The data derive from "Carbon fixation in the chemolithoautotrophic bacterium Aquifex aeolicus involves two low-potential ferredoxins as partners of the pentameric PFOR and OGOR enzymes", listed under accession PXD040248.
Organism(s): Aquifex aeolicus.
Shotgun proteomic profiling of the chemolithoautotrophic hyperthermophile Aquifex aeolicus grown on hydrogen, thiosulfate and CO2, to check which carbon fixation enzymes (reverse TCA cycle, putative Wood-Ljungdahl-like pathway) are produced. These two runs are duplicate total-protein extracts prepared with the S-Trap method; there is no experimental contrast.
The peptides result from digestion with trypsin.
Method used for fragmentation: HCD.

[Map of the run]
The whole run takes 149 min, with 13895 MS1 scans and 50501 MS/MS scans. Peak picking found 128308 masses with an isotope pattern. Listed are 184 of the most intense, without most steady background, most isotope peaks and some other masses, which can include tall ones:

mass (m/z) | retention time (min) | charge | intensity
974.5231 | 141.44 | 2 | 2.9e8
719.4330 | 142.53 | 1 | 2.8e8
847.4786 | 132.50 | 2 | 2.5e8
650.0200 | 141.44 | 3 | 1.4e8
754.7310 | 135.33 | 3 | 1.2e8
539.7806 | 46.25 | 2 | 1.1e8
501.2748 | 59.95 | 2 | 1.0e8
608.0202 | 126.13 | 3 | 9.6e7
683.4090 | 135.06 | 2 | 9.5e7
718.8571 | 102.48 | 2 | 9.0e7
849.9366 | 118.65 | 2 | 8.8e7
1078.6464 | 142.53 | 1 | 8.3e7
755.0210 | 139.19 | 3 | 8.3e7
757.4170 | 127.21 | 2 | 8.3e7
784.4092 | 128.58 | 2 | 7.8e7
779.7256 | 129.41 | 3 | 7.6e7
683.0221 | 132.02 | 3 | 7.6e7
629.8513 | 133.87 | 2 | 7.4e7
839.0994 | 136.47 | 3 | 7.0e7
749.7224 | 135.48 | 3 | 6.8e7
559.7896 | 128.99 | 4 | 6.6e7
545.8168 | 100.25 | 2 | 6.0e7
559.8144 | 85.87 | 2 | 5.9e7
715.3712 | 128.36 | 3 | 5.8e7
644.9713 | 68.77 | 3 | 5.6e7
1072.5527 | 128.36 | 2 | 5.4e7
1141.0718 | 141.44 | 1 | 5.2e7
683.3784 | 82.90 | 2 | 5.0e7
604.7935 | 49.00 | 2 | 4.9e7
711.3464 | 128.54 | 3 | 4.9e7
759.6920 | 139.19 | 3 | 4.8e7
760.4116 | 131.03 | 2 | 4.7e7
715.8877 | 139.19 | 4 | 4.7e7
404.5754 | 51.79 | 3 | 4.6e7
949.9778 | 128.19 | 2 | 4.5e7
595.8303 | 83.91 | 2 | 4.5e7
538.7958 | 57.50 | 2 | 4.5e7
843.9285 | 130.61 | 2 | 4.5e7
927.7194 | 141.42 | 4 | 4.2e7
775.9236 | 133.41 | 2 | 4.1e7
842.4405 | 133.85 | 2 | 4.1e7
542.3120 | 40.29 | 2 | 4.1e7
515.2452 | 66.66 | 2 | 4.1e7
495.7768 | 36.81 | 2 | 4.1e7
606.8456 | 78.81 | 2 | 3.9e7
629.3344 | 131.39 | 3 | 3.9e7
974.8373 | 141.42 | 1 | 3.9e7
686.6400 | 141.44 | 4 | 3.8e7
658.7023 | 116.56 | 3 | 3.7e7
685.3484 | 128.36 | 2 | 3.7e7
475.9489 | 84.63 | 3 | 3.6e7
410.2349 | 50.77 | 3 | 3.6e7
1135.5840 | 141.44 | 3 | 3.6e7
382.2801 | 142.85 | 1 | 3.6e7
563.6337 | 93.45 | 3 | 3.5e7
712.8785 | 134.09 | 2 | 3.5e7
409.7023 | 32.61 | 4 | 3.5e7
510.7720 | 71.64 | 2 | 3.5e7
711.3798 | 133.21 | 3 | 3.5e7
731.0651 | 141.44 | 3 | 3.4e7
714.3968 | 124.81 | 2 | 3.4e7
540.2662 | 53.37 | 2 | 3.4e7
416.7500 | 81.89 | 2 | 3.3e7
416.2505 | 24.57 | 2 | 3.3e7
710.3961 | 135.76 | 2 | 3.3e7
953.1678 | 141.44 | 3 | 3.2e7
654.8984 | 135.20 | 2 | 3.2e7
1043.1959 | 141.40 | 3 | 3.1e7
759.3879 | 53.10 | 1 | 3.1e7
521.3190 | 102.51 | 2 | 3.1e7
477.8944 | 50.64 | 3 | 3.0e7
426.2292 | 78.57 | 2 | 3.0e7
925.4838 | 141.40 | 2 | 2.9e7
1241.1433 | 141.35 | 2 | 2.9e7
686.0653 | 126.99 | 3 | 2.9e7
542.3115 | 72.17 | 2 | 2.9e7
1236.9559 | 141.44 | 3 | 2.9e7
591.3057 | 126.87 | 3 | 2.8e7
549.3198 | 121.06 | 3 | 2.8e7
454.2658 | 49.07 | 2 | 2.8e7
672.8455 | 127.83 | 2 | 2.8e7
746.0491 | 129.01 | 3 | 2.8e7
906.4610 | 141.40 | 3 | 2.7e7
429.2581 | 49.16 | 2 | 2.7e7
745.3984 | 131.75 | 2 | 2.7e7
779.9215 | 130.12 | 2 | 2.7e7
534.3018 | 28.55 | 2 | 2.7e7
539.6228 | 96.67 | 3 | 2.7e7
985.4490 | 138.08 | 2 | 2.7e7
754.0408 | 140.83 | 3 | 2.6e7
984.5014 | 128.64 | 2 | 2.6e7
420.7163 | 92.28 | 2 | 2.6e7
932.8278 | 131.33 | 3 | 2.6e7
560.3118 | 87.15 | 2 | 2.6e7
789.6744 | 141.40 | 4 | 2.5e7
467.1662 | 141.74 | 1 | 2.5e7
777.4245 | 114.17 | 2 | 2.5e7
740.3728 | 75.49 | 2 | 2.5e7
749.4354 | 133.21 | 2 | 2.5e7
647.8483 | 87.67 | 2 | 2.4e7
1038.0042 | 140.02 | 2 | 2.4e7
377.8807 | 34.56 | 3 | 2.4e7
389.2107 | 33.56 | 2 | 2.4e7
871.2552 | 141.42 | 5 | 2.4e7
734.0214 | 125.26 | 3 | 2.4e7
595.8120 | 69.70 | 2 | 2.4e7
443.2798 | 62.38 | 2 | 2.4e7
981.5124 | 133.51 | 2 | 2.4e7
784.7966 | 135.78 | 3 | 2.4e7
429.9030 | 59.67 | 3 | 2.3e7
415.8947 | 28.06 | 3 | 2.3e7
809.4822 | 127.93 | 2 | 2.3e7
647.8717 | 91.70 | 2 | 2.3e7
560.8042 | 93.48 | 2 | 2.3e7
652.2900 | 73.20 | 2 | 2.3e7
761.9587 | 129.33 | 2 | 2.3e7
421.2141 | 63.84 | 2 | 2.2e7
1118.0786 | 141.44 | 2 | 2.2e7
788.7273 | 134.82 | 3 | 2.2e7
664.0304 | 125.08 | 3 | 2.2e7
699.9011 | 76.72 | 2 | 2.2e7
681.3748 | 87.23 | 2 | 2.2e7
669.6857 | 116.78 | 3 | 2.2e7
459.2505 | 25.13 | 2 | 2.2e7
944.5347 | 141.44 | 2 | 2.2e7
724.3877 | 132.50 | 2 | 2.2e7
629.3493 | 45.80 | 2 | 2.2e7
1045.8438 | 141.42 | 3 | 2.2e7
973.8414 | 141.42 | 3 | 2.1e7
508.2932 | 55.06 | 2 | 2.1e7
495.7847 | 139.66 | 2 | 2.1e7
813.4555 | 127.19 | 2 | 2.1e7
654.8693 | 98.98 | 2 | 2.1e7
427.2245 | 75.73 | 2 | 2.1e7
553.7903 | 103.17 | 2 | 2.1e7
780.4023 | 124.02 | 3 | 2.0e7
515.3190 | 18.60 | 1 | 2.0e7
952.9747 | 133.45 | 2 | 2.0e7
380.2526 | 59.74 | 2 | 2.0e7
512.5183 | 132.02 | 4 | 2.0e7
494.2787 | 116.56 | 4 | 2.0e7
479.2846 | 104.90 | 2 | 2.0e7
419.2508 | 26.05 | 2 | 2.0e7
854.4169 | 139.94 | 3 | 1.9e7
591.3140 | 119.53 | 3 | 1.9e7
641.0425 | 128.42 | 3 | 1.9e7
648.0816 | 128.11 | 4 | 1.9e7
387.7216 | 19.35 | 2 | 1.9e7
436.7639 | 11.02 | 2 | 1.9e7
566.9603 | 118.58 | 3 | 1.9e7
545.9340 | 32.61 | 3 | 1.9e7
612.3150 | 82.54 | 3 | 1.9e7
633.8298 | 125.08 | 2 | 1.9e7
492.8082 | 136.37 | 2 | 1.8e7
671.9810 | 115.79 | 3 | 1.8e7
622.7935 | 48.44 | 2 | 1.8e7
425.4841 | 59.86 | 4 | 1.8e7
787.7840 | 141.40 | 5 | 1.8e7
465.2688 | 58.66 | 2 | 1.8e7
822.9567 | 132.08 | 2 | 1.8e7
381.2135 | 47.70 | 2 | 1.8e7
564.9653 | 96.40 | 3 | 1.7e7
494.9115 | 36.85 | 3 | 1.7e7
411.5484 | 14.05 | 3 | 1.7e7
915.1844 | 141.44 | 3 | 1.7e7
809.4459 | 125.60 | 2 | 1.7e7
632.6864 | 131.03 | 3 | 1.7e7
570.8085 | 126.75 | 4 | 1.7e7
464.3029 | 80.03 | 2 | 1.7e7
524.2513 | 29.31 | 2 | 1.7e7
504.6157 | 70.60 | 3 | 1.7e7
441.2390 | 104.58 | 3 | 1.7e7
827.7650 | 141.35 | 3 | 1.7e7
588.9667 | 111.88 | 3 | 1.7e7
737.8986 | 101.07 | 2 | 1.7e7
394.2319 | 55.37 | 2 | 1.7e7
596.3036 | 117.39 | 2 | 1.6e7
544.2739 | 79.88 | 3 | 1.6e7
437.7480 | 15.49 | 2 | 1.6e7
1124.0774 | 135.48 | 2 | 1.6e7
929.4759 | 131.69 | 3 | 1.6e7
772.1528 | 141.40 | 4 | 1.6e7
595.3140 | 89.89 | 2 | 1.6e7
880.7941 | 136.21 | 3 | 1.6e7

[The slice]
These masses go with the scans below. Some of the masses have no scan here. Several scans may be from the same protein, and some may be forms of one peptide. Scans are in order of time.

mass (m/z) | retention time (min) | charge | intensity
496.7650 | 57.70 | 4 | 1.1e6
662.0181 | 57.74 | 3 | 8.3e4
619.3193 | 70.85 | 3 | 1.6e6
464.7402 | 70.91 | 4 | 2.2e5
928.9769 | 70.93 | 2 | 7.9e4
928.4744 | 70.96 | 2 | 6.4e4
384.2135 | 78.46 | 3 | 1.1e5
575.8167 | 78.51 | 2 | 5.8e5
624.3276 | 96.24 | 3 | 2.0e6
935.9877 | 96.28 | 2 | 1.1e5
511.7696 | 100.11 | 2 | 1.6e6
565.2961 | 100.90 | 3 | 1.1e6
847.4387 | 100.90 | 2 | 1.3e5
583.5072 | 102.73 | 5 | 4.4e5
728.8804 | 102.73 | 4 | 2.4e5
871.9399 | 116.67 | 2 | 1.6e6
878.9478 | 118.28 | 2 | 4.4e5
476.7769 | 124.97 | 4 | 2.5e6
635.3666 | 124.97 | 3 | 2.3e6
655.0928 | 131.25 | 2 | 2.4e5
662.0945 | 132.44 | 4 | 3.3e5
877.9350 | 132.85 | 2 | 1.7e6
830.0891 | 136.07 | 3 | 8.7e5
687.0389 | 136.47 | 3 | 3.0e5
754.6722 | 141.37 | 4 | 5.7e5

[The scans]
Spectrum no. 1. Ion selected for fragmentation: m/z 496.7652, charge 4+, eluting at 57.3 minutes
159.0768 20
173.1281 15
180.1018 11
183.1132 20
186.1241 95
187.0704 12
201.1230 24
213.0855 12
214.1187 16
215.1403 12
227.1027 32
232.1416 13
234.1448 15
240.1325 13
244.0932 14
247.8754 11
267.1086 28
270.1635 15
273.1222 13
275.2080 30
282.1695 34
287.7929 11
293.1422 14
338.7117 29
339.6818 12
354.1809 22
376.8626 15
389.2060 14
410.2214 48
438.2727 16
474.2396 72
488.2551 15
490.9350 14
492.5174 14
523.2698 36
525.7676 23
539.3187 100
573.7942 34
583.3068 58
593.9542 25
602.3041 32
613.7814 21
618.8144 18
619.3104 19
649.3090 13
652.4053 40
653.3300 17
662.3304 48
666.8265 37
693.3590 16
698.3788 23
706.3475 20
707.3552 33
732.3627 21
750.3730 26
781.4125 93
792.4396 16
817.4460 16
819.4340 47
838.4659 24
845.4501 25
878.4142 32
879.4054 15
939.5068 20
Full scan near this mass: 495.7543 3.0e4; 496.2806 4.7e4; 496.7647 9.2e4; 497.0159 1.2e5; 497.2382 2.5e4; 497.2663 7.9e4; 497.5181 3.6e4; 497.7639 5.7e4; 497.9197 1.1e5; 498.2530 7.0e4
Marked peaks: y2 +KK = 275.2080 | y3 +Y = 438.2727 | y4 +T = 539.3187 | y4²⁺ = 270.1635 | y5 +I = 652.4053 | y7 +GE = 838.4659 | y8 +T = 939.5068 | y10²⁺ +PE = 583.3068 | y10³⁺ = 389.2060 | b2 +HE = 267.1086 | b7 = 819.4340 | b7²⁺ = 410.2214 | b9²⁺ +PE = 523.2698 | b10²⁺ +T = 573.7942 | b11²⁺ +G = 602.3041 | b12²⁺ +E = 666.8265 | b4-H2O = 474.2396 | TG internal = 159.0768 | GE internal = 187.0704 | DP internal = 213.0855 | IT internal = 215.1403 | PE internal = 227.1027
Candidate: HEKPVLDPETGEITYKK [99%]
Protein: Ribonucleoside-diphosphate reductase subunit alpha (nrdA, O66503)

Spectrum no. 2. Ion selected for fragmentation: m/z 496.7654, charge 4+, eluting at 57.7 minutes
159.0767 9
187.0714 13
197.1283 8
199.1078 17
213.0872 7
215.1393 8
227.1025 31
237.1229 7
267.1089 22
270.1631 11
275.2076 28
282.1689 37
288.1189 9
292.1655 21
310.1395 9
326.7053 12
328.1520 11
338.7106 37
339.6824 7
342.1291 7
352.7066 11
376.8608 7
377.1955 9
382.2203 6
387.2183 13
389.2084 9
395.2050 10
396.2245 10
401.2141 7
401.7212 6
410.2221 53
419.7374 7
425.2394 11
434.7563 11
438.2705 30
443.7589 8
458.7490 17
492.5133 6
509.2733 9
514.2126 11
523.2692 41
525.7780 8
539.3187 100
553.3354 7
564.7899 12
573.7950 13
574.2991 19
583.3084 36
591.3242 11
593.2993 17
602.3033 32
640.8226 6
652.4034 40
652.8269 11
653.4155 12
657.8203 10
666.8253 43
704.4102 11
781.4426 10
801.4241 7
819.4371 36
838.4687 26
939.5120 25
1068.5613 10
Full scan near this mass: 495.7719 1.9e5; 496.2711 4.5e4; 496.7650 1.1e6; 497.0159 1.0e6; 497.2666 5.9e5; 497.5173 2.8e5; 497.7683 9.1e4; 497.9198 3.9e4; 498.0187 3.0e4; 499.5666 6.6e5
The same precursor as scan 1 and at about the same time. Shared peaks include that scan's y3, y4, y4²⁺, y5, y7, y8, y10²⁺ and y10³⁺.
Marked peaks: y2 +KK = 275.2076 | y3 +Y = 438.2705 | y4 +T = 539.3187 | y4²⁺ = 270.1631 | y5 +I = 652.4034 | y5²⁺ = 326.7053 | y6 +E = 781.4426 | y7 +G = 838.4687 | y7²⁺ = 419.7374 | y8 +T = 939.5120 | y9 +E = 1068.5613 | y10²⁺ +P = 583.3084 | y10³⁺ = 389.2084 | y11²⁺ +D = 640.8226 | b2 +HE = 267.1089 | b3 +K = 395.2050 | b5 +PV = 591.3242 | b6 +L = 704.4102 | b6²⁺ = 352.7066 | b7 +D = 819.4371 | b7²⁺ = 410.2221 | b8²⁺ +P = 458.7490 | b9²⁺ +E = 523.2692 | b10²⁺ +T = 573.7950 | b11²⁺ +G = 602.3033 | b12²⁺ +E = 666.8253 | y6-H2O²⁺ = 382.2203 | y9-H2O²⁺ = 525.7780 | b3-H2O = 377.1955 | b5-NH3 = 574.2991 | b7-H2O = 801.4241 | b7-H2O²⁺ = 401.2141 | b10-H2O²⁺ = 564.7899 | b11-H2O²⁺ = 593.2993 | b12-H2O²⁺ = 657.8203 | p-NH3⁴⁺ = 492.5133 | TG internal = 159.0767 | GE internal = 187.0714 | PV internal = 197.1283 | PE-CO internal = 199.1078 | DP internal = 213.0872 | IT internal = 215.1393 | PE internal = 227.1025 | ETG internal = 288.1189 | YK internal = 292.1655 | PET-H2O internal = 310.1395 | PET internal = 328.1520 | DPE internal = 342.1291 | PVLD internal = 425.2394 | PETGE internal = 514.2126
Candidate: HEKPVLDPETGEITYKK [99%]
Protein: Ribonucleoside-diphosphate reductase subunit alpha (nrdA, O66503)

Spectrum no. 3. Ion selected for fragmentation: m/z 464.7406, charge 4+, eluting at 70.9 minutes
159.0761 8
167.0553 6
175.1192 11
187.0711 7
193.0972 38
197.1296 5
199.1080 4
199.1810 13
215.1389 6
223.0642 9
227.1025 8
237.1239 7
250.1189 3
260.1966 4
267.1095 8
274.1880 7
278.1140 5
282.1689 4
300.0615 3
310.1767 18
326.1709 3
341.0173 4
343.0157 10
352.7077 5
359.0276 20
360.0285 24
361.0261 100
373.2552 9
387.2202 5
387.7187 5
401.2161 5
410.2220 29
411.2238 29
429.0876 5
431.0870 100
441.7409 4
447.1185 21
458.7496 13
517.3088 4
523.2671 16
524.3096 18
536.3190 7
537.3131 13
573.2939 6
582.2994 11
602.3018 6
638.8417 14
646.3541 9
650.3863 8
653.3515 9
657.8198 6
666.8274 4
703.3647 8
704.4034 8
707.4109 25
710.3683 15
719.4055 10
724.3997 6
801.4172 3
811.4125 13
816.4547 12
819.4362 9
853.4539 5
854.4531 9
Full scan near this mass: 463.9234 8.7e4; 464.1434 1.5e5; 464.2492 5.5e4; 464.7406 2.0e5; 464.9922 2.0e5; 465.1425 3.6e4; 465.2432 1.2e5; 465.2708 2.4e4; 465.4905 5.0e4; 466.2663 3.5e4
Against scan 1, this peptide measures about 128.10 Da lighter. Recurring here: scan 1's b2, b7, b7²⁺, b9²⁺, b11²⁺ and b12²⁺. Shifted by that mass: that scan's y3 to 310.1767 (y2 here), y4 to 411.2238 (y3 here), y5 to 524.3096 (y4 here), y7 to 710.3683 (y6 here), y8 to 811.4125 (y7 here).
Marked peaks: y2 +YK = 310.1767 | y3 +T = 411.2238 | y4 +I = 524.3096 | y5 +E = 653.3515 | y6 +G = 710.3683 | y7 +T = 811.4125 | b2 +HE = 267.1095 | b6 = 704.4034 | b6²⁺ = 352.7077 | b7 +D = 819.4362 | b7²⁺ = 410.2220 | b8²⁺ +P = 458.7496 | b9²⁺ +E = 523.2671 | b11²⁺ +TG = 602.3018 | b12²⁺ +E = 666.8274 | b7-H2O = 801.4172 | b7-H2O²⁺ = 401.2161 | b12-H2O²⁺ = 657.8198 | LDP internal = 326.1709
Candidate: HEKPVLDPETGEITYK [99%]
Protein: Ribonucleoside-diphosphate reductase subunit alpha (nrdA, O66503)

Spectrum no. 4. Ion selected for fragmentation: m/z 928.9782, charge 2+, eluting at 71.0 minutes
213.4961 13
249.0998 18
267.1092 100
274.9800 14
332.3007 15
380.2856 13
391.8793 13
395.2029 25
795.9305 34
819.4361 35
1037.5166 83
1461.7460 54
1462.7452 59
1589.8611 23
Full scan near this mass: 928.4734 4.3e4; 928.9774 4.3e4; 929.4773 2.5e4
Marked peaks: y9 = 1037.5166 | y13 = 1461.7460 | b2 +HE = 267.1092 | b3 +K = 395.2029 | b7 = 819.4361 | b2-H2O = 249.0998 | y13+i = 1462.7452
Candidate: HEKPVLDPETGEITYK isolated at M+1 [60%]
Protein: Ribonucleoside-diphosphate reductase subunit alpha (nrdA, O66503), if the peptide is right

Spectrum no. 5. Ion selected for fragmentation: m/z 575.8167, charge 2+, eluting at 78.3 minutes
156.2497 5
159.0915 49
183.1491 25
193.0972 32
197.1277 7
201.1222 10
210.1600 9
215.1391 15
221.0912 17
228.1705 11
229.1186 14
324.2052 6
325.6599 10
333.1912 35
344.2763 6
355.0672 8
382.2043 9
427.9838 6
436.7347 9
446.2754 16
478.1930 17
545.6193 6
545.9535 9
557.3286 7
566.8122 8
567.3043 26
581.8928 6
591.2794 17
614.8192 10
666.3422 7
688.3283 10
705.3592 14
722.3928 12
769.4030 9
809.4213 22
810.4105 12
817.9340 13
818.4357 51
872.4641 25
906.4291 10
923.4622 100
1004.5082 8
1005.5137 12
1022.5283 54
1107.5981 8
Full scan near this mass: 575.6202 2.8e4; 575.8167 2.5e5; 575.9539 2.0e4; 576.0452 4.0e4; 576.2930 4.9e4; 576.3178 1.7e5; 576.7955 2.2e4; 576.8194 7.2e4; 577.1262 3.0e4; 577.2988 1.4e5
Marked peaks: y2 +WK = 333.1912 | y3 +L = 446.2754 | y5 +FE = 722.3928 | y6 +S = 809.4213 | y7 +N = 923.4622 | y8 +V = 1022.5283 | b2 +KV = 228.1705 | b6 = 705.3592 | b7 +L = 818.4357 | b8 +W = 1004.5082 | y7-NH3 = 906.4291 | y8-NH3 = 1005.5137 | b2-H2O = 210.1600 | b3-H2O = 324.2052 | b6-NH3 = 688.3283 | p-H2O²⁺ = 566.8122 | p-NH3²⁺ = 567.3043 | NSFE internal = 478.1930 | immonium W = 159.0915
Candidate: KVNSFELWK [99%]
Protein: Ribonucleoside-diphosphate reductase subunit alpha (nrdA, O66503)

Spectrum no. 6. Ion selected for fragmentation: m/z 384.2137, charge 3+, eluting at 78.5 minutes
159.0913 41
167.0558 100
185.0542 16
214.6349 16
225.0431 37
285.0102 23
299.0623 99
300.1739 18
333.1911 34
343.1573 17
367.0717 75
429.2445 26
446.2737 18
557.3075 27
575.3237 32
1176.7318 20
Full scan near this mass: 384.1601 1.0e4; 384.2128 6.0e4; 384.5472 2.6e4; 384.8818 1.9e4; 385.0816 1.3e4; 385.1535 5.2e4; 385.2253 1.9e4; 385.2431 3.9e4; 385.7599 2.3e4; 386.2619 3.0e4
Marked peaks: y2 +WK = 333.1911 | y3 +L = 446.2737 | y4 +E = 575.3237 | b4 = 429.2445 | y4-H2O = 557.3075 | immonium W = 159.0913
Candidate: KVNSFELWK [99%]
Protein: Ribonucleoside-diphosphate reductase subunit alpha (nrdA, O66503)

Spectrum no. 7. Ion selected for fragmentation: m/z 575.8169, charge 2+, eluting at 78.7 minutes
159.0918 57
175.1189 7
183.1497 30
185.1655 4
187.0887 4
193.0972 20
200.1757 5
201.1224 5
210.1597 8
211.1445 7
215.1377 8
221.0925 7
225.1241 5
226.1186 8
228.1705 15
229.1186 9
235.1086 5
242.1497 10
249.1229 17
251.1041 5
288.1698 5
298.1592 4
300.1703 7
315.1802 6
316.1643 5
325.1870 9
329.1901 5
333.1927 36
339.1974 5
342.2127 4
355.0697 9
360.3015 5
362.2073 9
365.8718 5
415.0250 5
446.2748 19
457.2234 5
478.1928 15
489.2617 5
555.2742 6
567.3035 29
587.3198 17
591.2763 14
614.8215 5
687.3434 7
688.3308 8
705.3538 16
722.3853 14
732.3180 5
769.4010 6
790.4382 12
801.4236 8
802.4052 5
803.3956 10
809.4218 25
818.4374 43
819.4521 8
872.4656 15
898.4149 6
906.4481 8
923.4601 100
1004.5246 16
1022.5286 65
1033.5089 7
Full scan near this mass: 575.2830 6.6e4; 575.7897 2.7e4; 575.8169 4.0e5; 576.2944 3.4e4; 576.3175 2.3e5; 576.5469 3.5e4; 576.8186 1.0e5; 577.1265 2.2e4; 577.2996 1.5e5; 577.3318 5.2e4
Same precursor as scan 5 and at about the same time. Shared peaks include scan 5's b7, b8, y2, y3, y5, y6, y7 and y8.
Marked peaks: y2 +WK = 333.1927 | y3 +L = 446.2748 | y5 +FE = 722.3853 | y6 +S = 809.4218 | y7 +N = 923.4601 | y8 +V = 1022.5286 | b2 +KV = 228.1705 | b3 +N = 342.2127 | b6 +SFE = 705.3538 | b7 +L = 818.4374 | b8 +W = 1004.5246 | y2-H2O = 315.1802 | y2-NH3 = 316.1643 | b2-H2O = 210.1597 | b2-NH3 = 211.1445 | b3-NH3 = 325.1870 | b6-H2O = 687.3434 | b6-NH3 = 688.3308 | a2 = 200.1757 | p-NH3²⁺ = 567.3035 | SF internal = 235.1086 | LW internal = 300.1703 | NSFE internal = 478.1928 | immonium W = 159.0918
Candidate: KVNSFELWK [99%]
Protein: Ribonucleoside-diphosphate reductase subunit alpha (nrdA, O66503)

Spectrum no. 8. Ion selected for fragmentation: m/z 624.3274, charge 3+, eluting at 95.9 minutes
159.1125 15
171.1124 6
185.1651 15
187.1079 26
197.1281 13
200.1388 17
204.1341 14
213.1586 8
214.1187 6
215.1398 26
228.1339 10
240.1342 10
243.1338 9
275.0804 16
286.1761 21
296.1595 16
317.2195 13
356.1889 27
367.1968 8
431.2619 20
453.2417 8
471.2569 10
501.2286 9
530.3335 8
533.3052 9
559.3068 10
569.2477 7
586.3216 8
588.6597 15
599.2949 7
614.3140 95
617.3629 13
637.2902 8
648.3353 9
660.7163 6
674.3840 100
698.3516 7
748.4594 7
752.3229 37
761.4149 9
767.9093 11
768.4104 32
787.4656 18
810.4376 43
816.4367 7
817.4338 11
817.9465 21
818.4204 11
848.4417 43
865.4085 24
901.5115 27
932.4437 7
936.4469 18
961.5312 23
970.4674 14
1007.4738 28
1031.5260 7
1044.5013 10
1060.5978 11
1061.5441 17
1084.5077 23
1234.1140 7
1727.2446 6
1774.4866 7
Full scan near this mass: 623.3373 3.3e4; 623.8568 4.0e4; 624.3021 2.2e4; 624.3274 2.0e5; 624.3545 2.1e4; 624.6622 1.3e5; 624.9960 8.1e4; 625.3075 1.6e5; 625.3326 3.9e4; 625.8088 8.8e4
Marked peaks: y2 +GK = 204.1341 | y3 +L = 317.2195 | y3²⁺ = 159.1125 | y4 +N = 431.2619 | y5 +V = 530.3335 | y6 +S = 617.3629 | y7 +G = 674.3840 | y8 +L = 787.4656 | y9 +N = 901.5115 | y10 +C(cam) = 1061.5441 | b5 = 501.2286 | b6 +L = 614.3140 | b7²⁺ +P = 356.1889 | b8 +V = 810.4376 | b9 +C(cam) = 970.4674 | b10 +N = 1084.5077 | b11²⁺ +L = 599.2949 | y2-NH3 = 187.1079 | y10-NH3 = 1044.5013 | b2-H2O = 240.1342 | a6 = 586.3216 | LG internal = 171.1124 | PV internal = 197.1281 | NL-CO internal = 200.1388 | VN internal = 214.1187 | NL internal = 228.1339 | C(cam)N internal = 275.0804
Candidate: KEAGDLPVC(cam)NLGSVNLGK [99%]
Protein: Ribonucleoside-diphosphate reductase subunit alpha (nrdA, O66503)
Probable second peptide in the scan: EIAAIDEEFGR, 2+, precursor 625.31. Ions: b2 = 243.1338 | y5 = 637.2902 | y6 = 752.3229 | y7 = 865.4085 | y8 = 936.4469 | y9 = 1007.4738

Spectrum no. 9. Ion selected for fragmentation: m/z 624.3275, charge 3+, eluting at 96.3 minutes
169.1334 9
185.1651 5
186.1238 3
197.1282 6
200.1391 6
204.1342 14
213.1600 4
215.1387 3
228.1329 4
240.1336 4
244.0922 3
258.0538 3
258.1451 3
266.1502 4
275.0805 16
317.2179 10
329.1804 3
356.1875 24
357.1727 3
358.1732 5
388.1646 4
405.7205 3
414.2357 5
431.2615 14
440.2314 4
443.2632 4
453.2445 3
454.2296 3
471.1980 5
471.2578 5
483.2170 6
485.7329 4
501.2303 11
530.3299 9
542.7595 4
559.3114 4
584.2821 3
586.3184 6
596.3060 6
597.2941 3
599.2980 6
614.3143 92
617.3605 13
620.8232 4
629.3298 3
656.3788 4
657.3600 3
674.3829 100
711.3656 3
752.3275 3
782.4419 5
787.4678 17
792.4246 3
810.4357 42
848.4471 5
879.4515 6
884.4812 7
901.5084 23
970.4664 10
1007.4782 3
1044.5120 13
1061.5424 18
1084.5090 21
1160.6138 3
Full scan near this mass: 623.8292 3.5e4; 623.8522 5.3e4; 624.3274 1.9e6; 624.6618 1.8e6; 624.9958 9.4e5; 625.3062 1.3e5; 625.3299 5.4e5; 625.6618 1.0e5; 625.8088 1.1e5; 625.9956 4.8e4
The same precursor as scan 8 and at about the same time. The peaks in common include that scan's y3, y4, y5, y6, y7, y8, y9 and y10.
Marked peaks: y2 +GK = 204.1342 | y3 +L = 317.2179 | y4 +N = 431.2615 | y5 +V = 530.3299 | y6 +S = 617.3605 | y7 +G = 674.3829 | y8 +L = 787.4678 | y9 +N = 901.5084 | y10 +C(cam) = 1061.5424 | y11 +V = 1160.6138 | y12²⁺ +P = 629.3298 | b2 +KE = 258.1451 | b3 +A = 329.1804 | b5 +GD = 501.2303 | b6 +L = 614.3143 | b7 +P = 711.3656 | b7²⁺ = 356.1875 | b8 +V = 810.4357 | b8²⁺ = 405.7205 | b9 +C(cam) = 970.4664 | b9²⁺ = 485.7329 | b10 +N = 1084.5090 | b10²⁺ = 542.7595 | b11²⁺ +L = 599.2980 | y2-H2O = 186.1238 | y4-NH3 = 414.2357 | y7-H2O = 656.3788 | y7-NH3 = 657.3600 | y9-NH3 = 884.4812 | y10-NH3 = 1044.5120 | y12-NH3²⁺ = 620.8232 | b2-H2O = 240.1336 | b5-H2O = 483.2170 | b6-H2O = 596.3060 | b8-H2O = 792.4246 | a6 = 586.3184 | a8 = 782.4419 | PV-CO internal = 169.1334 | PV internal = 197.1282 | NL-CO internal = 200.1391 | NL internal = 228.1329 | AGD internal = 244.0922 | C(cam)N internal = 275.0805 | GSVN internal = 358.1732 | C(cam)NL internal = 388.1646 | PVC(cam)NL internal = 584.2821
Candidate: KEAGDLPVC(cam)NLGSVNLGK [99%]
Protein: Ribonucleoside-diphosphate reductase subunit alpha (nrdA, O66503)

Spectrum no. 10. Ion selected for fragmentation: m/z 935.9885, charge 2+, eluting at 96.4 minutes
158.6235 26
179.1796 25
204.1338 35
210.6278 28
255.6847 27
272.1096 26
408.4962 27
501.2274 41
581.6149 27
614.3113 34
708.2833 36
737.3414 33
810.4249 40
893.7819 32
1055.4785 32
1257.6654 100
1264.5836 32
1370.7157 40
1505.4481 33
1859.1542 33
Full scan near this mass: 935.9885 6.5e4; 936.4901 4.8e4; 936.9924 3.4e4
The same neutral mass as scan 9, at another charge and at about the same time. Shared peaks include scan 9's b5, b6, b8 and y2.
Marked peaks: y2 +GK = 204.1338 | y12 = 1257.6654 | y13 +L = 1370.7157 | b5 = 501.2274 | b6 +L = 614.3113 | b8 +PV = 810.4249
Candidate: KEAGDLPVC(cam)NLGSVNLGK [60%]
Protein: Ribonucleoside-diphosphate reductase subunit alpha (nrdA, O66503), if the peptide is right

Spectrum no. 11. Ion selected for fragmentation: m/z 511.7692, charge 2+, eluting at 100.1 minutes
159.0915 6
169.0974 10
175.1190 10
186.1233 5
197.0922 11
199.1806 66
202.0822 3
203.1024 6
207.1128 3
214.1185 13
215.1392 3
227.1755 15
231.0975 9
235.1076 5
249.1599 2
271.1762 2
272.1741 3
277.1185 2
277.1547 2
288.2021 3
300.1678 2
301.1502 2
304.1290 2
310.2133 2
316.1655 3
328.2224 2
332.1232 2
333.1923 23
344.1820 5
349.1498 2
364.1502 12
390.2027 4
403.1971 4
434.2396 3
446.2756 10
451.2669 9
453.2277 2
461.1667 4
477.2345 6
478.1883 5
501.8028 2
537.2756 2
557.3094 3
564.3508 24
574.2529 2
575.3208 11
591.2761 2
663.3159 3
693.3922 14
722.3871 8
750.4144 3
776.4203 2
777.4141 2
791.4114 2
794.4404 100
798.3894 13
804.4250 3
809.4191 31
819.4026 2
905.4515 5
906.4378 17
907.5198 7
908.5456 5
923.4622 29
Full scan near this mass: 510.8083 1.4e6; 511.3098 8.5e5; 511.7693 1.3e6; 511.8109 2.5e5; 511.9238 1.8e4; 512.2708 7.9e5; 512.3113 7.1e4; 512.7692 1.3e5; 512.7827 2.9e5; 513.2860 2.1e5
Relative to scan 5, this peptide measures about 128.09 Da lighter. The peaks in common include scan 5's y2, y3, y5, y6 and y7.
Marked peaks: y2 +WK = 333.1923 | y3 +L = 446.2756 | y4 +E = 575.3208 | y5 +F = 722.3871 | y6 +S = 809.4191 | y7 +N = 923.4622 | b2 +VN = 214.1185 | b3 +S = 301.1502 | y2-NH3 = 316.1655 | y4-H2O = 557.3094 | y6-H2O = 791.4114 | y7-H2O = 905.4515 | y7-NH3 = 906.4378 | y7-H2O²⁺ = 453.2277 | b2-NH3 = 197.0922 | a2 = 186.1233 | NSF internal = 349.1498 | SFE internal = 364.1502 | FEL internal = 390.2027 | SFEL internal = 477.2345 | immonium W = 159.0915
Candidate: VNSFELWK [99%]
Protein: Ribonucleoside-diphosphate reductase subunit alpha (nrdA, O66503)
Probable second peptide in the scan: LITELYIR, 2+, precursor 510.81. Ions: y1 = 175.1190 | b2 = 227.1755 | y2 = 288.2021 | b3 = 328.2224 | y3 = 451.2669 | y4 = 564.3508 | y5 = 693.3922 | y6 = 794.4404 | y7 = 907.5198

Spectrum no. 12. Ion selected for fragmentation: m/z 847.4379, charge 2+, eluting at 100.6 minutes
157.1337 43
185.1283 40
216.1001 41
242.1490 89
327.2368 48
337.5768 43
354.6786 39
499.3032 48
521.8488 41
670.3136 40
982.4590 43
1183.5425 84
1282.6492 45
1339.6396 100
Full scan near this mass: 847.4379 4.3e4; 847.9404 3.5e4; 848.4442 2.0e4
Marked peaks: y9 = 1183.5425 | y10 +V = 1282.6492 | y11 +G = 1339.6396 | y11²⁺ = 670.3136 | b2 +AI = 185.1283 | b3 +G = 242.1490 | a2 = 157.1337
Candidate: AIGIGVSNYHYC(cam)LVK [90%]
Protein: Ribonucleoside-diphosphate reductase subunit alpha (nrdA, O66503)

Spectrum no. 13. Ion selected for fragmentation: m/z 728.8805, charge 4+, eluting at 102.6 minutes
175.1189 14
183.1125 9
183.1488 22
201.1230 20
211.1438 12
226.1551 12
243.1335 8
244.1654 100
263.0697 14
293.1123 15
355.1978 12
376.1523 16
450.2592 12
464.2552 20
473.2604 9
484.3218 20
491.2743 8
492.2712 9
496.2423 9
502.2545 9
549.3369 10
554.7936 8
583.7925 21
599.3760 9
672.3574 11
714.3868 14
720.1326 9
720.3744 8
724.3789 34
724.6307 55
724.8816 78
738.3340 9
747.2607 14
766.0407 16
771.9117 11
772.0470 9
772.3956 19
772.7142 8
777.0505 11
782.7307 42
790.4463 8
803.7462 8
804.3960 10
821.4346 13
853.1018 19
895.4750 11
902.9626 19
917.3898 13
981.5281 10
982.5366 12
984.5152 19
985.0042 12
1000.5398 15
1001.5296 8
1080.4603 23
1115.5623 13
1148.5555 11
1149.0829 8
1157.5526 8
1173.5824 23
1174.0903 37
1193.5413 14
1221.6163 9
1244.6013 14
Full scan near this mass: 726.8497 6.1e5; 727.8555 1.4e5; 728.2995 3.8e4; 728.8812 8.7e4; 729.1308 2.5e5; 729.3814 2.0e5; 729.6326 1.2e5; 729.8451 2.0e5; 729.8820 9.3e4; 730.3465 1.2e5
Marked peaks: y2 +PK = 244.1654 | y5 +ILE = 599.3760 | y9 = 1000.5398 | y10 +D = 1115.5623 | y11 +E = 1244.6013 | y14²⁺ +GIK = 771.9117 | y15²⁺ +V = 821.4346 | y16²⁺ +Y = 902.9626 | y17²⁺ +Y = 984.5152 | y21²⁺ = 1173.5824 | y21³⁺ = 782.7307 | y24³⁺ +KPL = 895.4750 | b9²⁺ = 473.2604 | b10²⁺ +Y = 554.7936 | b21²⁺ = 1157.5526 | b21³⁺ = 772.0470 | y2-H2O = 226.1551 | y3-H2O = 355.1978 | y9-H2O = 982.5366 | y22-NH3²⁺ = 1221.6163 | b5-H2O = 549.3369 | b8-H2O = 790.4463 | b9-H2O²⁺ = 464.2552 | b21-H2O²⁺ = 1148.5555 | a2 = 201.1230 | p-H2O⁴⁺ = 724.3789 | p-NH3⁴⁺ = 724.6307 | PL-CO internal = 183.1488 | PL internal = 211.1438 | LE internal = 243.1335 | p-NH3⁴⁺+i = 724.8816 | y21²⁺+i = 1174.0903
Candidate: EVKPLPGSHYYVGIKEDGTQDILEPK [90%]
Protein: Ribonucleoside-diphosphate reductase subunit alpha (nrdA, O66503)
Probable second peptide in the scan: M(ox)DLYEYEAYDK, 2+, precursor 728.30. Ions: b2 = 263.0697 | b3 = 376.1523 | y4 = 496.2423 | y7 = 917.3898 | y9 = 1193.5413

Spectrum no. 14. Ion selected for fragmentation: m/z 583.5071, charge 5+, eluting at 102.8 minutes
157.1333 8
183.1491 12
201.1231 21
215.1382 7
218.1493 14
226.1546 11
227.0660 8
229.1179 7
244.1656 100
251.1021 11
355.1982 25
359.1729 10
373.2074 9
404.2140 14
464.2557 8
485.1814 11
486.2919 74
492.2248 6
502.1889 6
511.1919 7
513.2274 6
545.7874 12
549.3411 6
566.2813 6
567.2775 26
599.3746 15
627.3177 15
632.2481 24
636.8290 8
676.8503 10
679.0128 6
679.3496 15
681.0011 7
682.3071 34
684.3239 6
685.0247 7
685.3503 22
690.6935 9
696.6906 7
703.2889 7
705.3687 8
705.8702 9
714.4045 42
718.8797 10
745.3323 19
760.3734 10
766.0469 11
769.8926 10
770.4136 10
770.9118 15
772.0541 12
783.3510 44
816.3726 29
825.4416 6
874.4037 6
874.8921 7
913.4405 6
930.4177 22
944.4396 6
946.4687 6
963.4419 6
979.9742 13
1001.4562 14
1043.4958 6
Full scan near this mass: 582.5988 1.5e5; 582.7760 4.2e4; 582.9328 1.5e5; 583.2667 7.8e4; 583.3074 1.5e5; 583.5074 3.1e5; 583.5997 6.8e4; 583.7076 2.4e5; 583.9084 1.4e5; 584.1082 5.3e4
Marked peaks: y2 +PK = 244.1656 | y3 +E = 373.2074 | y4 +L = 486.2919 | y5 +I = 599.3746 | y6 +D = 714.4045 | b2 +EV = 229.1179 | b14²⁺ = 770.9118 | b21³⁺ = 772.0541 | y2-H2O = 226.1546 | y3-H2O = 355.1982 | y7-NH3 = 825.4416 | b5-H2O = 549.3411 | b9-H2O²⁺ = 464.2557 | b10-H2O²⁺ = 545.7874 | b11-H2O²⁺ = 627.3177 | b12-H2O²⁺ = 676.8503 | b13-H2O²⁺ = 705.3687 | a2 = 201.1231 | b13-H2O²⁺+i = 705.8702
Candidate: EVKPLPGSHYYVGIKEDGTQDILEPK isolated at M+1 [90%]
Protein: Ribonucleoside-diphosphate reductase subunit alpha (nrdA, O66503)

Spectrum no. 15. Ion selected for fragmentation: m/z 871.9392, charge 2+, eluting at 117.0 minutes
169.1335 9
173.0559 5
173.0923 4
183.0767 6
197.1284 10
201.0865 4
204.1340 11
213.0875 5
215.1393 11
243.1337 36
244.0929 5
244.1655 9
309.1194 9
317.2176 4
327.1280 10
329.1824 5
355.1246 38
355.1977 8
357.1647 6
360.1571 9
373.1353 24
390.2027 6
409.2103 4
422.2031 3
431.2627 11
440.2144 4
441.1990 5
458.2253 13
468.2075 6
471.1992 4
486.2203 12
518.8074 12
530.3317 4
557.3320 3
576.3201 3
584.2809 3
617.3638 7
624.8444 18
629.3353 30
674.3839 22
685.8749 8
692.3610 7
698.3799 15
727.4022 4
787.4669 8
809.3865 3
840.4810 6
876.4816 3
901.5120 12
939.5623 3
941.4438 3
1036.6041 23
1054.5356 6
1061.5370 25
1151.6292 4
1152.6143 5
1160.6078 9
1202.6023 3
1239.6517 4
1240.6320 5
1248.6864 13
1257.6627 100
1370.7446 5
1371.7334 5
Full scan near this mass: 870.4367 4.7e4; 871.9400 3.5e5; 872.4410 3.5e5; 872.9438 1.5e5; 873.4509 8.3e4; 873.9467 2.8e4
Compared with scan 8, this peptide measures about 128.10 Da lighter. Shared peaks include scan 8's y3, y4, y5, y6, y7, y8, y9 and y10. Shifted by that mass: that scan's b5 to 373.1353 (b4 here), b6 to 486.2203 (b5 here).
Marked peaks: y2 +GK = 204.1340 | y3 +L = 317.2176 | y4 +N = 431.2627 | y5 +V = 530.3317 | y6 +S = 617.3638 | y7 +G = 674.3839 | y8 +L = 787.4669 | y9 +N = 901.5120 | y10 +C(cam) = 1061.5370 | y11 +V = 1160.6078 | y12 +P = 1257.6627 | y12²⁺ = 629.3353 | y13 +L = 1370.7446 | y13²⁺ = 685.8749 | b2 +EA = 201.0865 | b4 +GD = 373.1353 | b5 +L = 486.2203 | y12-H2O = 1239.6517 | y12-NH3 = 1240.6320 | b2-H2O = 183.0767 | b4-H2O = 355.1246 | b5-H2O = 468.2075 | a2 = 173.0923 | a5 = 458.2253 | PV-CO internal = 169.1335 | GD internal = 173.0559 | PV internal = 197.1284 | AGD internal = 244.0929 | PVC(cam)N internal = 471.1992
Candidate: EAGDLPVC(cam)NLGSVNLGK [99%]
Protein: Ribonucleoside-diphosphate reductase subunit alpha (nrdA, O66503)

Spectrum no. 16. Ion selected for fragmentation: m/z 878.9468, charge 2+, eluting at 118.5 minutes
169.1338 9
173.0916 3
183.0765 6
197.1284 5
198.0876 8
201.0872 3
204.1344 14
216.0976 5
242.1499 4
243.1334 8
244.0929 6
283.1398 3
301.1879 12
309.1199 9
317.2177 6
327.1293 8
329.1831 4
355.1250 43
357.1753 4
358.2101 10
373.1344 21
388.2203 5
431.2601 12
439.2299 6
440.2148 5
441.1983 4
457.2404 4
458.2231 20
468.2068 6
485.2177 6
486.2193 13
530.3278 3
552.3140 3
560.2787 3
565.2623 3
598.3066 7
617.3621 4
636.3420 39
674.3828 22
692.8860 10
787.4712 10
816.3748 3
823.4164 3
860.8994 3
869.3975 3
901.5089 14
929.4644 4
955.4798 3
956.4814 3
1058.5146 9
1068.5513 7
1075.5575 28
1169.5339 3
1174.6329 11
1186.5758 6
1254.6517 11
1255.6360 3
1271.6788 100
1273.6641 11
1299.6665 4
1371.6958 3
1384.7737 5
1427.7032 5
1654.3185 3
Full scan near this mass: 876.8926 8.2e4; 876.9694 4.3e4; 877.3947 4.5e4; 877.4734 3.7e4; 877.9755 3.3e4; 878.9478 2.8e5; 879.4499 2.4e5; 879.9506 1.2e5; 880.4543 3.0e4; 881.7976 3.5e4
Against scan 15, this peptide measures about 14.02 Da heavier. Shared peaks include that scan's y2, y3, y4, y5, y6, y7, y8 and y9. Moved by the same mass, divided by the ion's charge: scan 15's y10 to 1075.5575, y11 to 1174.6329, y12 to 1271.6788, y12²⁺ to 636.3420, y13 to 1384.7737.
Marked peaks: y2 +GK = 204.1344 | y3 +L = 317.2177 | y4 +N = 431.2601 | y5 +V = 530.3278 | y6 +S = 617.3621 | y7 +G = 674.3828 | y8 +L = 787.4712 | y9 +N = 901.5089 | y10 +C(pam) = 1075.5575 | y11 +V = 1174.6329 | y12 +P = 1271.6788 | y12²⁺ = 636.3420 | y13 +L = 1384.7737 | y13²⁺ = 692.8860 | b2 +EA = 201.0872 | b4 +GD = 373.1344 | b5 +L = 486.2193 | y12-NH3 = 1254.6517 | b2-H2O = 183.0765 | b4-H2O = 355.1250 | b5-H2O = 468.2068 | b6-H2O = 565.2623 | a2 = 173.0916 | a5 = 458.2231 | PV-CO internal = 169.1338 | PV internal = 197.1284 | AGD internal = 244.0929 | AGDL internal = 357.1753 | PVC(pam)N internal = 485.2177 | PVC(pam)NL internal = 598.3066
Candidate: EAGDLPVC(pam)NLGSVNLGK [90%]
Protein: Ribonucleoside-diphosphate reductase subunit alpha (nrdA, O66503)

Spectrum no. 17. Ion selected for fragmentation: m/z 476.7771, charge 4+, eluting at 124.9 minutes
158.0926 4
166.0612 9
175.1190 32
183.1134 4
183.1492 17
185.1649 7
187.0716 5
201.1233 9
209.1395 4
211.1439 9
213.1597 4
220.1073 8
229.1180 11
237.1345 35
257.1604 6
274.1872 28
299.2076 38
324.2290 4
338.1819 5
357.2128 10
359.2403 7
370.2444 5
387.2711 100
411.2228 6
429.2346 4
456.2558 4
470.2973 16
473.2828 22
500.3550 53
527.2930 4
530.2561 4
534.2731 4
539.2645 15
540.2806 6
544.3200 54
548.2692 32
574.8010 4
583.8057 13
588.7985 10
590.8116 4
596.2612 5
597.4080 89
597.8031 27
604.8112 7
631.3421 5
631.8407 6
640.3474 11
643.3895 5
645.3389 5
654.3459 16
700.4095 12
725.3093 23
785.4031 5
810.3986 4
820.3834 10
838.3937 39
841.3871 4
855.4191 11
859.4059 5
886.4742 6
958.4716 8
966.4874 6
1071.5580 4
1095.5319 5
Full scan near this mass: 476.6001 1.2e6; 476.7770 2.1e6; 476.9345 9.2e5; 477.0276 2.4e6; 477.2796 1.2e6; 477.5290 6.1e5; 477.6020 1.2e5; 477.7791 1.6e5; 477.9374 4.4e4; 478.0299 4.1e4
Marked peaks: y1 +R = 175.1190 | y2 +V = 274.1872 | y3 +L = 387.2711 | y4 +L = 500.3550 | y5 +P = 597.4080 | y5²⁺ = 299.2076 | b2 +VH = 237.1345 | b3 +T = 338.1819 | b5 +EE = 596.2612 | b6 +E = 725.3093 | b7 +I = 838.3937 | b8 +K = 966.4874 | b9 +E = 1095.5319 | b9²⁺ = 548.2692 | b10²⁺ +V = 597.8031 | b11²⁺ +L = 654.3459 | y1-NH3 = 158.0926 | y2-NH3 = 257.1604 | y3-NH3 = 370.2444 | b7-H2O = 820.3834 | b9-H2O²⁺ = 539.2645 | b10-H2O²⁺ = 588.7985 | b11-H2O²⁺ = 645.3389 | a2 = 209.1395 | a7 = 810.3986 | LP-CO internal = 183.1492 | VL-CO internal = 185.1649 | EV-CO internal = 201.1233 | LP internal = 211.1439 | VL internal = 213.1597 | EV internal = 229.1180 | LPL internal = 324.2290 | KEV internal = 357.2128 | IKEV internal = 470.2973
Candidate: VHTEEEIKEVLPLLVR [99%]
Protein: Ribonucleoside-diphosphate reductase subunit alpha (nrdA, O66503)

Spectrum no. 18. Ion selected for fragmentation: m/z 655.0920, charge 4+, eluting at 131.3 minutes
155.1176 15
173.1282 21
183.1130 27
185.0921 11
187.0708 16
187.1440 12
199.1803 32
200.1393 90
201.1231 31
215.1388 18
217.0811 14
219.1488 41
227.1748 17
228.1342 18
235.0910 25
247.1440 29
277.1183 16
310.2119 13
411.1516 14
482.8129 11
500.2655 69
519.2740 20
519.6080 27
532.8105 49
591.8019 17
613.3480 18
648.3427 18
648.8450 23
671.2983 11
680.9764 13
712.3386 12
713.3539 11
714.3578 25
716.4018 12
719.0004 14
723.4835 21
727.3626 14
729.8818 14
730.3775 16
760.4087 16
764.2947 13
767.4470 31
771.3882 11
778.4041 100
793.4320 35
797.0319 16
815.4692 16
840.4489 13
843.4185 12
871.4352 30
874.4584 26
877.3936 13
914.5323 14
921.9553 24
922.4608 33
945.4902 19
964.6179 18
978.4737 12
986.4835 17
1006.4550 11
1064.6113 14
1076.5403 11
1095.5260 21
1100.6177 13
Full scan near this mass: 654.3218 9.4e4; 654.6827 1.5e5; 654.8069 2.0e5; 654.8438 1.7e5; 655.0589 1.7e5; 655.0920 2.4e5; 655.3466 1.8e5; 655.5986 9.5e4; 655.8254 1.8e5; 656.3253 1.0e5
Marked peaks: y9²⁺ = 591.8019 | y10²⁺ +I = 648.3427 | y11²⁺ +Y = 729.8818 | y12²⁺ +P = 778.4041 | y12³⁺ = 519.2740 | y14²⁺ +GE = 871.4352 | y15²⁺ +T = 921.9553 | y16²⁺ +E = 986.4835 | y18²⁺ +AF = 1095.5260 | b2 +LL = 227.1748 | y6-H2O = 714.3578 | b3-H2O = 310.2119 | a2 = 199.1803 | y12³⁺+i = 519.6080 | y10²⁺+i = 648.8450 | y11²⁺+i = 730.3775 | y15²⁺+i = 922.4608
Candidate: LLTVAFETGEPYIFFRDEANRK isolated at M+1 [90%]
Protein: Ribonucleoside-diphosphate reductase subunit alpha (nrdA, O66503)

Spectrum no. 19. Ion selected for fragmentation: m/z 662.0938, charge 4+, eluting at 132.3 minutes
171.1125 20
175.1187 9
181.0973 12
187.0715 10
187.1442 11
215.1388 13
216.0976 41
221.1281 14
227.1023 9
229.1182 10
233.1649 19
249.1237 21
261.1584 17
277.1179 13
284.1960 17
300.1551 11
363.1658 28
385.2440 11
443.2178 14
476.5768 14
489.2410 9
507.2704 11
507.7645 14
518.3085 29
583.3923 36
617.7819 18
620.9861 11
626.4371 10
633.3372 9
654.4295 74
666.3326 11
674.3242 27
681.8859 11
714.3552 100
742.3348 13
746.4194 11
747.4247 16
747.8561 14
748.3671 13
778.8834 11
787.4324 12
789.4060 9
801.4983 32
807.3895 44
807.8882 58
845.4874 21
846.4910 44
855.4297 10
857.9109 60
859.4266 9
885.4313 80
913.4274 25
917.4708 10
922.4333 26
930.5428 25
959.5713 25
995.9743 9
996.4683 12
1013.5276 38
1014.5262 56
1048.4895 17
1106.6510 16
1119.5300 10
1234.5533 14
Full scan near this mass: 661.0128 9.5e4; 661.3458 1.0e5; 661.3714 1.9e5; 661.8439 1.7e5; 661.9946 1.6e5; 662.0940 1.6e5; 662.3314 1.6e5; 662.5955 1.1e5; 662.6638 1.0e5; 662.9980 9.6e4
Marked peaks: y1 +R = 175.1187 | y4 +EAN = 489.2410 | y11²⁺ = 714.3552 | y11³⁺ = 476.5768 | y12²⁺ +E = 778.8834 | y13²⁺ +G = 807.3895 | y14²⁺ +T = 857.9109 | y15²⁺ +E = 922.4333 | y16²⁺ +F = 995.9743 | b5 = 583.3923 | b6 +A = 654.4295 | b7 +F = 801.4983 | b8 +E = 930.5428 | y15-H2O²⁺ = 913.4274 | a6 = 626.4371 | LTVA internal = 385.2440 | y13²⁺+i = 807.8882 | y16²⁺+i = 996.4683
Candidate: RLLTVAFETGEPYIFFRDEANR isolated at M+1 [90%]
Protein: Ribonucleoside-diphosphate reductase subunit alpha (nrdA, O66503)

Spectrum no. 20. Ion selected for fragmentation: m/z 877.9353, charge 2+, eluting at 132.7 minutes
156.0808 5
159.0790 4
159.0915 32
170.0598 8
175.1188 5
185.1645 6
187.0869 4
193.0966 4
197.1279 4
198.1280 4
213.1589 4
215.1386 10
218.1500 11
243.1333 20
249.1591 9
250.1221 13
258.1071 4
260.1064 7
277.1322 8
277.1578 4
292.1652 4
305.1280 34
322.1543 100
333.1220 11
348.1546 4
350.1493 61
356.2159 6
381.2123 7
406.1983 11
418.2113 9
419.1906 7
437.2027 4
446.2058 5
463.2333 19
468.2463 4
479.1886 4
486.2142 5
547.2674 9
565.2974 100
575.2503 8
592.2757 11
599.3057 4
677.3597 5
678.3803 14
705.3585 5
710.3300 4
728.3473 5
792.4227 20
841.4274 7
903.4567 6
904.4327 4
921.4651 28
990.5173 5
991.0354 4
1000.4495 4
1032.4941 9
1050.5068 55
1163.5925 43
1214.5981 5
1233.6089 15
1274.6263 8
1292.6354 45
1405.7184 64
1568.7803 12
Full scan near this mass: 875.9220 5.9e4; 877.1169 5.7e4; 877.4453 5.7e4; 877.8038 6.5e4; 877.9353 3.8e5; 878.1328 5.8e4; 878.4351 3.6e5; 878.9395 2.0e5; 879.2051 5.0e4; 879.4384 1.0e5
Marked peaks: y2 +AK = 218.1500 | y3 +Y = 381.2123 | y4 +S = 468.2463 | y5 +P = 565.2974 | y6 +L = 678.3803 | y7 +N = 792.4227 | y8 +E = 921.4651 | y9 +E = 1050.5068 | y10 +L = 1163.5925 | y11 +E = 1292.6354 | y12 +L = 1405.7184 | y13 +Y = 1568.7803 | b2 +WY = 350.1493 | b3 +L = 463.2333 | b4 +E = 592.2757 | b5 +L = 705.3585 | y8-H2O = 903.4567 | y8-NH3 = 904.4327 | y9-H2O = 1032.4941 | y11-H2O = 1274.6263 | a2 = 322.1543 | a5 = 677.3597 | LE-CO internal = 215.1386 | LE internal = 243.1333 | PSY internal = 348.1546 | LEL internal = 356.2159 | YLE internal = 406.1983 | PSYA internal = 419.1906 | immonium W = 159.0915
Candidate: WYLELEENLPSYAK [99%]
Protein: Ribonucleoside-diphosphate reductase subunit alpha (nrdA, O66503)

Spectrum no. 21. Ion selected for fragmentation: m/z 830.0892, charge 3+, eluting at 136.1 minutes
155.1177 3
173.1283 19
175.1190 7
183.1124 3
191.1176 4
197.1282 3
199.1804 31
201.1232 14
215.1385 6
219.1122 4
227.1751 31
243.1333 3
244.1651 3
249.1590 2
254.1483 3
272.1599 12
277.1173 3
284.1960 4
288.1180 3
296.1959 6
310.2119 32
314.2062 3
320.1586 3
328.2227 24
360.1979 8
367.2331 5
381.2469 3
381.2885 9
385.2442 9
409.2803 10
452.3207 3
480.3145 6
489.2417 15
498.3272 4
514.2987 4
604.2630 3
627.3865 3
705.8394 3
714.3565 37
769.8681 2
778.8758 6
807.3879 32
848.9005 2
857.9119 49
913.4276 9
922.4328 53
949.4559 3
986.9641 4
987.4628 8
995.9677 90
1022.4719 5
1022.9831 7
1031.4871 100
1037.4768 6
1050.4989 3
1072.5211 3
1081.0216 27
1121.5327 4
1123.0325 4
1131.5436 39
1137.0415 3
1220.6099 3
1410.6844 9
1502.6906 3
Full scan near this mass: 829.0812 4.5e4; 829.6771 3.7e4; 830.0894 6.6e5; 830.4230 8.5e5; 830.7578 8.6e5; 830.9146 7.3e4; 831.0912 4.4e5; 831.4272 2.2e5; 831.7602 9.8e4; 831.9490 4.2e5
Marked peaks: y1 +R = 175.1190 | y3 +AN = 360.1979 | y4 +E = 489.2417 | y5 +D = 604.2630 | y11²⁺ = 714.3565 | y12²⁺ +E = 778.8758 | y13²⁺ +G = 807.3879 | y14²⁺ +T = 857.9119 | y15²⁺ +E = 922.4328 | y16²⁺ +F = 995.9677 | y17²⁺ +A = 1031.4871 | y18²⁺ +V = 1081.0216 | y19²⁺ +T = 1131.5436 | b2 +LL = 227.1751 | b3 +T = 328.2227 | b5 +VA = 498.3272 | y8-NH3 = 1037.4768 | y11-NH3 = 1410.6844 | y11-NH3²⁺ = 705.8394 | y12-H2O²⁺ = 769.8681 | y14-H2O²⁺ = 848.9005 | y15-H2O²⁺ = 913.4276 | y16-H2O²⁺ = 986.9641 | y16-NH3²⁺ = 987.4628 | y17-H2O²⁺ = 1022.4719 | y19-NH3²⁺ = 1123.0325 | b3-H2O = 310.2119 | b4-H2O = 409.2803 | b5-H2O = 480.3145 | b6-H2O = 627.3865 | a2 = 199.1804 | TV-CO internal = 173.1283 | TV-H2O internal = 183.1124 | AF-CO internal = 191.1176 | LT-H2O internal = 197.1282 | TV internal = 201.1232 | LT internal = 215.1385 | AF internal = 219.1122 | TVA-H2O internal = 254.1483 | TVA internal = 272.1599 | FE internal = 277.1173 | ETG internal = 288.1180 | LTV-H2O internal = 296.1959 | LTV internal = 314.2062 | LTVA internal = 385.2442
Candidate: LLTVAFETGEPYIFFRDEANR [99%]
Protein: Ribonucleoside-diphosphate reductase subunit alpha (nrdA, O66503)

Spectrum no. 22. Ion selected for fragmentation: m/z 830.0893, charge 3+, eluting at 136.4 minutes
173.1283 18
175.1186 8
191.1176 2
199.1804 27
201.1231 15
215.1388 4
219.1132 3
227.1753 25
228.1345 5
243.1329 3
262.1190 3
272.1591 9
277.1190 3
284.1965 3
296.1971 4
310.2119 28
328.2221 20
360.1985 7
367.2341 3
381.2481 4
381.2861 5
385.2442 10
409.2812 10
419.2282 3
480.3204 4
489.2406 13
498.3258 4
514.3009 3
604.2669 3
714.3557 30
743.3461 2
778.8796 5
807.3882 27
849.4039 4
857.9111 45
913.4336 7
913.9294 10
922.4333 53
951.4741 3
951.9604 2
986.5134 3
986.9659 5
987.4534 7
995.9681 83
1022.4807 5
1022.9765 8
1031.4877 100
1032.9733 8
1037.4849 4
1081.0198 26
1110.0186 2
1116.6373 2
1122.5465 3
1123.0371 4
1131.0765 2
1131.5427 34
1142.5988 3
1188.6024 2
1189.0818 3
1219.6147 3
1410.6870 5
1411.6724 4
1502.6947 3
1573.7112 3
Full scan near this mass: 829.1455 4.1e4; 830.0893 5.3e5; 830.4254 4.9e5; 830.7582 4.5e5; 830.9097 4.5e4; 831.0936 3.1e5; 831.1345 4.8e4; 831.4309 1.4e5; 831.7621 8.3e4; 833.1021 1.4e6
The same precursor as scan 21 and at about the same time. Recurring here: scan 21's y12²⁺, y13²⁺, y14²⁺, y15²⁺, y16²⁺, y17²⁺, y18²⁺ and y19²⁺.
Marked peaks: y1 +R = 175.1186 | y3 +AN = 360.1985 | y4 +E = 489.2406 | y5 +D = 604.2669 | y11²⁺ = 714.3557 | y12²⁺ +E = 778.8796 | y13²⁺ +G = 807.3882 | y14²⁺ +T = 857.9111 | y15²⁺ +E = 922.4333 | y16²⁺ +F = 995.9681 | y17²⁺ +A = 1031.4877 | y18²⁺ +V = 1081.0198 | y19²⁺ +T = 1131.5427 | b2 +LL = 227.1753 | b3 +T = 328.2221 | b5 +VA = 498.3258 | y6-NH3 = 743.3461 | y8-NH3 = 1037.4849 | y11-NH3 = 1410.6870 | y14-NH3²⁺ = 849.4039 | y15-H2O²⁺ = 913.4336 | y16-H2O²⁺ = 986.9659 | y16-NH3²⁺ = 987.4534 | y17-H2O²⁺ = 1022.4807 | y17-NH3²⁺ = 1022.9765 | y19-H2O²⁺ = 1122.5465 | y19-NH3²⁺ = 1123.0371 | b3-H2O = 310.2119 | b4-H2O = 409.2812 | b5-H2O = 480.3204 | a2 = 199.1804 | TV-CO internal = 173.1283 | AF-CO internal = 191.1176 | TV internal = 201.1231 | LT internal = 215.1388 | AF internal = 219.1132 | TVA internal = 272.1591 | FE internal = 277.1190 | LTVA internal = 385.2442 | TVAF internal = 419.2282 | y15-H2O²⁺+i = 913.9294
Candidate: LLTVAFETGEPYIFFRDEANR [99%]
Protein: Ribonucleoside-diphosphate reductase subunit alpha (nrdA, O66503)

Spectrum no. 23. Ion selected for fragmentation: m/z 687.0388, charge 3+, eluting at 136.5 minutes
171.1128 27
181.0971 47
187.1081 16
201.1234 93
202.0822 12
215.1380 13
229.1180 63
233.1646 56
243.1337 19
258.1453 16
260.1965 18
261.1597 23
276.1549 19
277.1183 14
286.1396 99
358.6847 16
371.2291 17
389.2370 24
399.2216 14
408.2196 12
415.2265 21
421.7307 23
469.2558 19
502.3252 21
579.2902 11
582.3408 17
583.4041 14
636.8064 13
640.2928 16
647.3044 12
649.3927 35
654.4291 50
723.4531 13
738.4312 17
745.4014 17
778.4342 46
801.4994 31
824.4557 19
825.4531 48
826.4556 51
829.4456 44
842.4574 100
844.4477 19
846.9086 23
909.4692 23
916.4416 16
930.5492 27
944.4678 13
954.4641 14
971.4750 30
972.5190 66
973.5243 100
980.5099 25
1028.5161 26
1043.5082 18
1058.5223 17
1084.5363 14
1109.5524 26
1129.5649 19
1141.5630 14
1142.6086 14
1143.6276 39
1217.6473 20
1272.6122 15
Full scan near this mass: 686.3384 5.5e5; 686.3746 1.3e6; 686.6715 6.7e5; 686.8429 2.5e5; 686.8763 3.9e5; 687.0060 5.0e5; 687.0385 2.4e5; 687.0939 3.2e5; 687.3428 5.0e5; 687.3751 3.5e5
Marked peaks: y3 +FFR = 469.2558 | y4 +I = 582.3408 | y5 +Y = 745.4014 | y6 +P = 842.4574 | y6²⁺ = 421.7307 | y8 +GE = 1028.5161 | y9 +T = 1129.5649 | b6 = 654.4291 | b7 +F = 801.4994 | b8 +E = 930.5492 | b11 +TGE = 1217.6473 | y7-NH3 = 954.4641
Candidate: RLLTVAFETGEPYIFFR [99%]
Protein: Ribonucleoside-diphosphate reductase subunit alpha (nrdA, O66503)

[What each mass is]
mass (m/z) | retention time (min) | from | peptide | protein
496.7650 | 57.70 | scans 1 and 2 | HEKPVLDPETGEITYKK | nrdA
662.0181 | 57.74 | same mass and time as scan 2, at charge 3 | HEKPVLDPETGEITYKK | nrdA
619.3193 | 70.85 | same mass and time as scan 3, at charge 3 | HEKPVLDPETGEITYK | nrdA
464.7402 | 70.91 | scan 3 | HEKPVLDPETGEITYK | nrdA
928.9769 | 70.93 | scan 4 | HEKPVLDPETGEITYK isolated at M+1 (uncertain) | nrdA, if the peptide is right
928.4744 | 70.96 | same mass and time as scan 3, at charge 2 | HEKPVLDPETGEITYK | nrdA
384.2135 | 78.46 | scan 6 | KVNSFELWK | nrdA
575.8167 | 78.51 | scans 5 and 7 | KVNSFELWK | nrdA
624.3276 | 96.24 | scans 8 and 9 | KEAGDLPVC(cam)NLGSVNLGK | nrdA
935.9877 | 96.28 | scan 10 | KEAGDLPVC(cam)NLGSVNLGK (uncertain) | nrdA, if the peptide is right
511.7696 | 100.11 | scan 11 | VNSFELWK | nrdA
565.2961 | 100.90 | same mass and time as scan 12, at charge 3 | AIGIGVSNYHYC(cam)LVK | nrdA
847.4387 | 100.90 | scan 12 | AIGIGVSNYHYC(cam)LVK | nrdA
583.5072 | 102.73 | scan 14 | EVKPLPGSHYYVGIKEDGTQDILEPK isolated at M+1 | nrdA
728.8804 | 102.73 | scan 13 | EVKPLPGSHYYVGIKEDGTQDILEPK | nrdA
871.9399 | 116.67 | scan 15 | EAGDLPVC(cam)NLGSVNLGK | nrdA
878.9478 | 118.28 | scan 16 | EAGDLPVC(pam)NLGSVNLGK | nrdA
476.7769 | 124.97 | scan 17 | VHTEEEIKEVLPLLVR | nrdA
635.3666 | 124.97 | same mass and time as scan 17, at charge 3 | VHTEEEIKEVLPLLVR | nrdA
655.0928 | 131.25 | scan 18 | LLTVAFETGEPYIFFRDEANRK isolated at M+1 | nrdA
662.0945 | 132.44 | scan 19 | RLLTVAFETGEPYIFFRDEANR isolated at M+1 | nrdA
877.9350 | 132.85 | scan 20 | WYLELEENLPSYAK | nrdA
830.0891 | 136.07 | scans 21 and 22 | LLTVAFETGEPYIFFRDEANR | nrdA
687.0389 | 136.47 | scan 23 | RLLTVAFETGEPYIFFR | nrdA
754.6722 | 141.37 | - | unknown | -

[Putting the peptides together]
- Scans 1, 2, 3, 5, 6, 7, 8, 9, 11, 12, 13, 14, 15, 16, 17, 18, 19, 20, 21, 22 and 23: 14 peptides of Ribonucleoside-diphosphate reductase subunit alpha (nrdA, O66503). These scans cover residues 386-411, 424-437, 439-470, 497-546 and 571-585 of its 801 residues. Scans 4 and 10 may belong here too.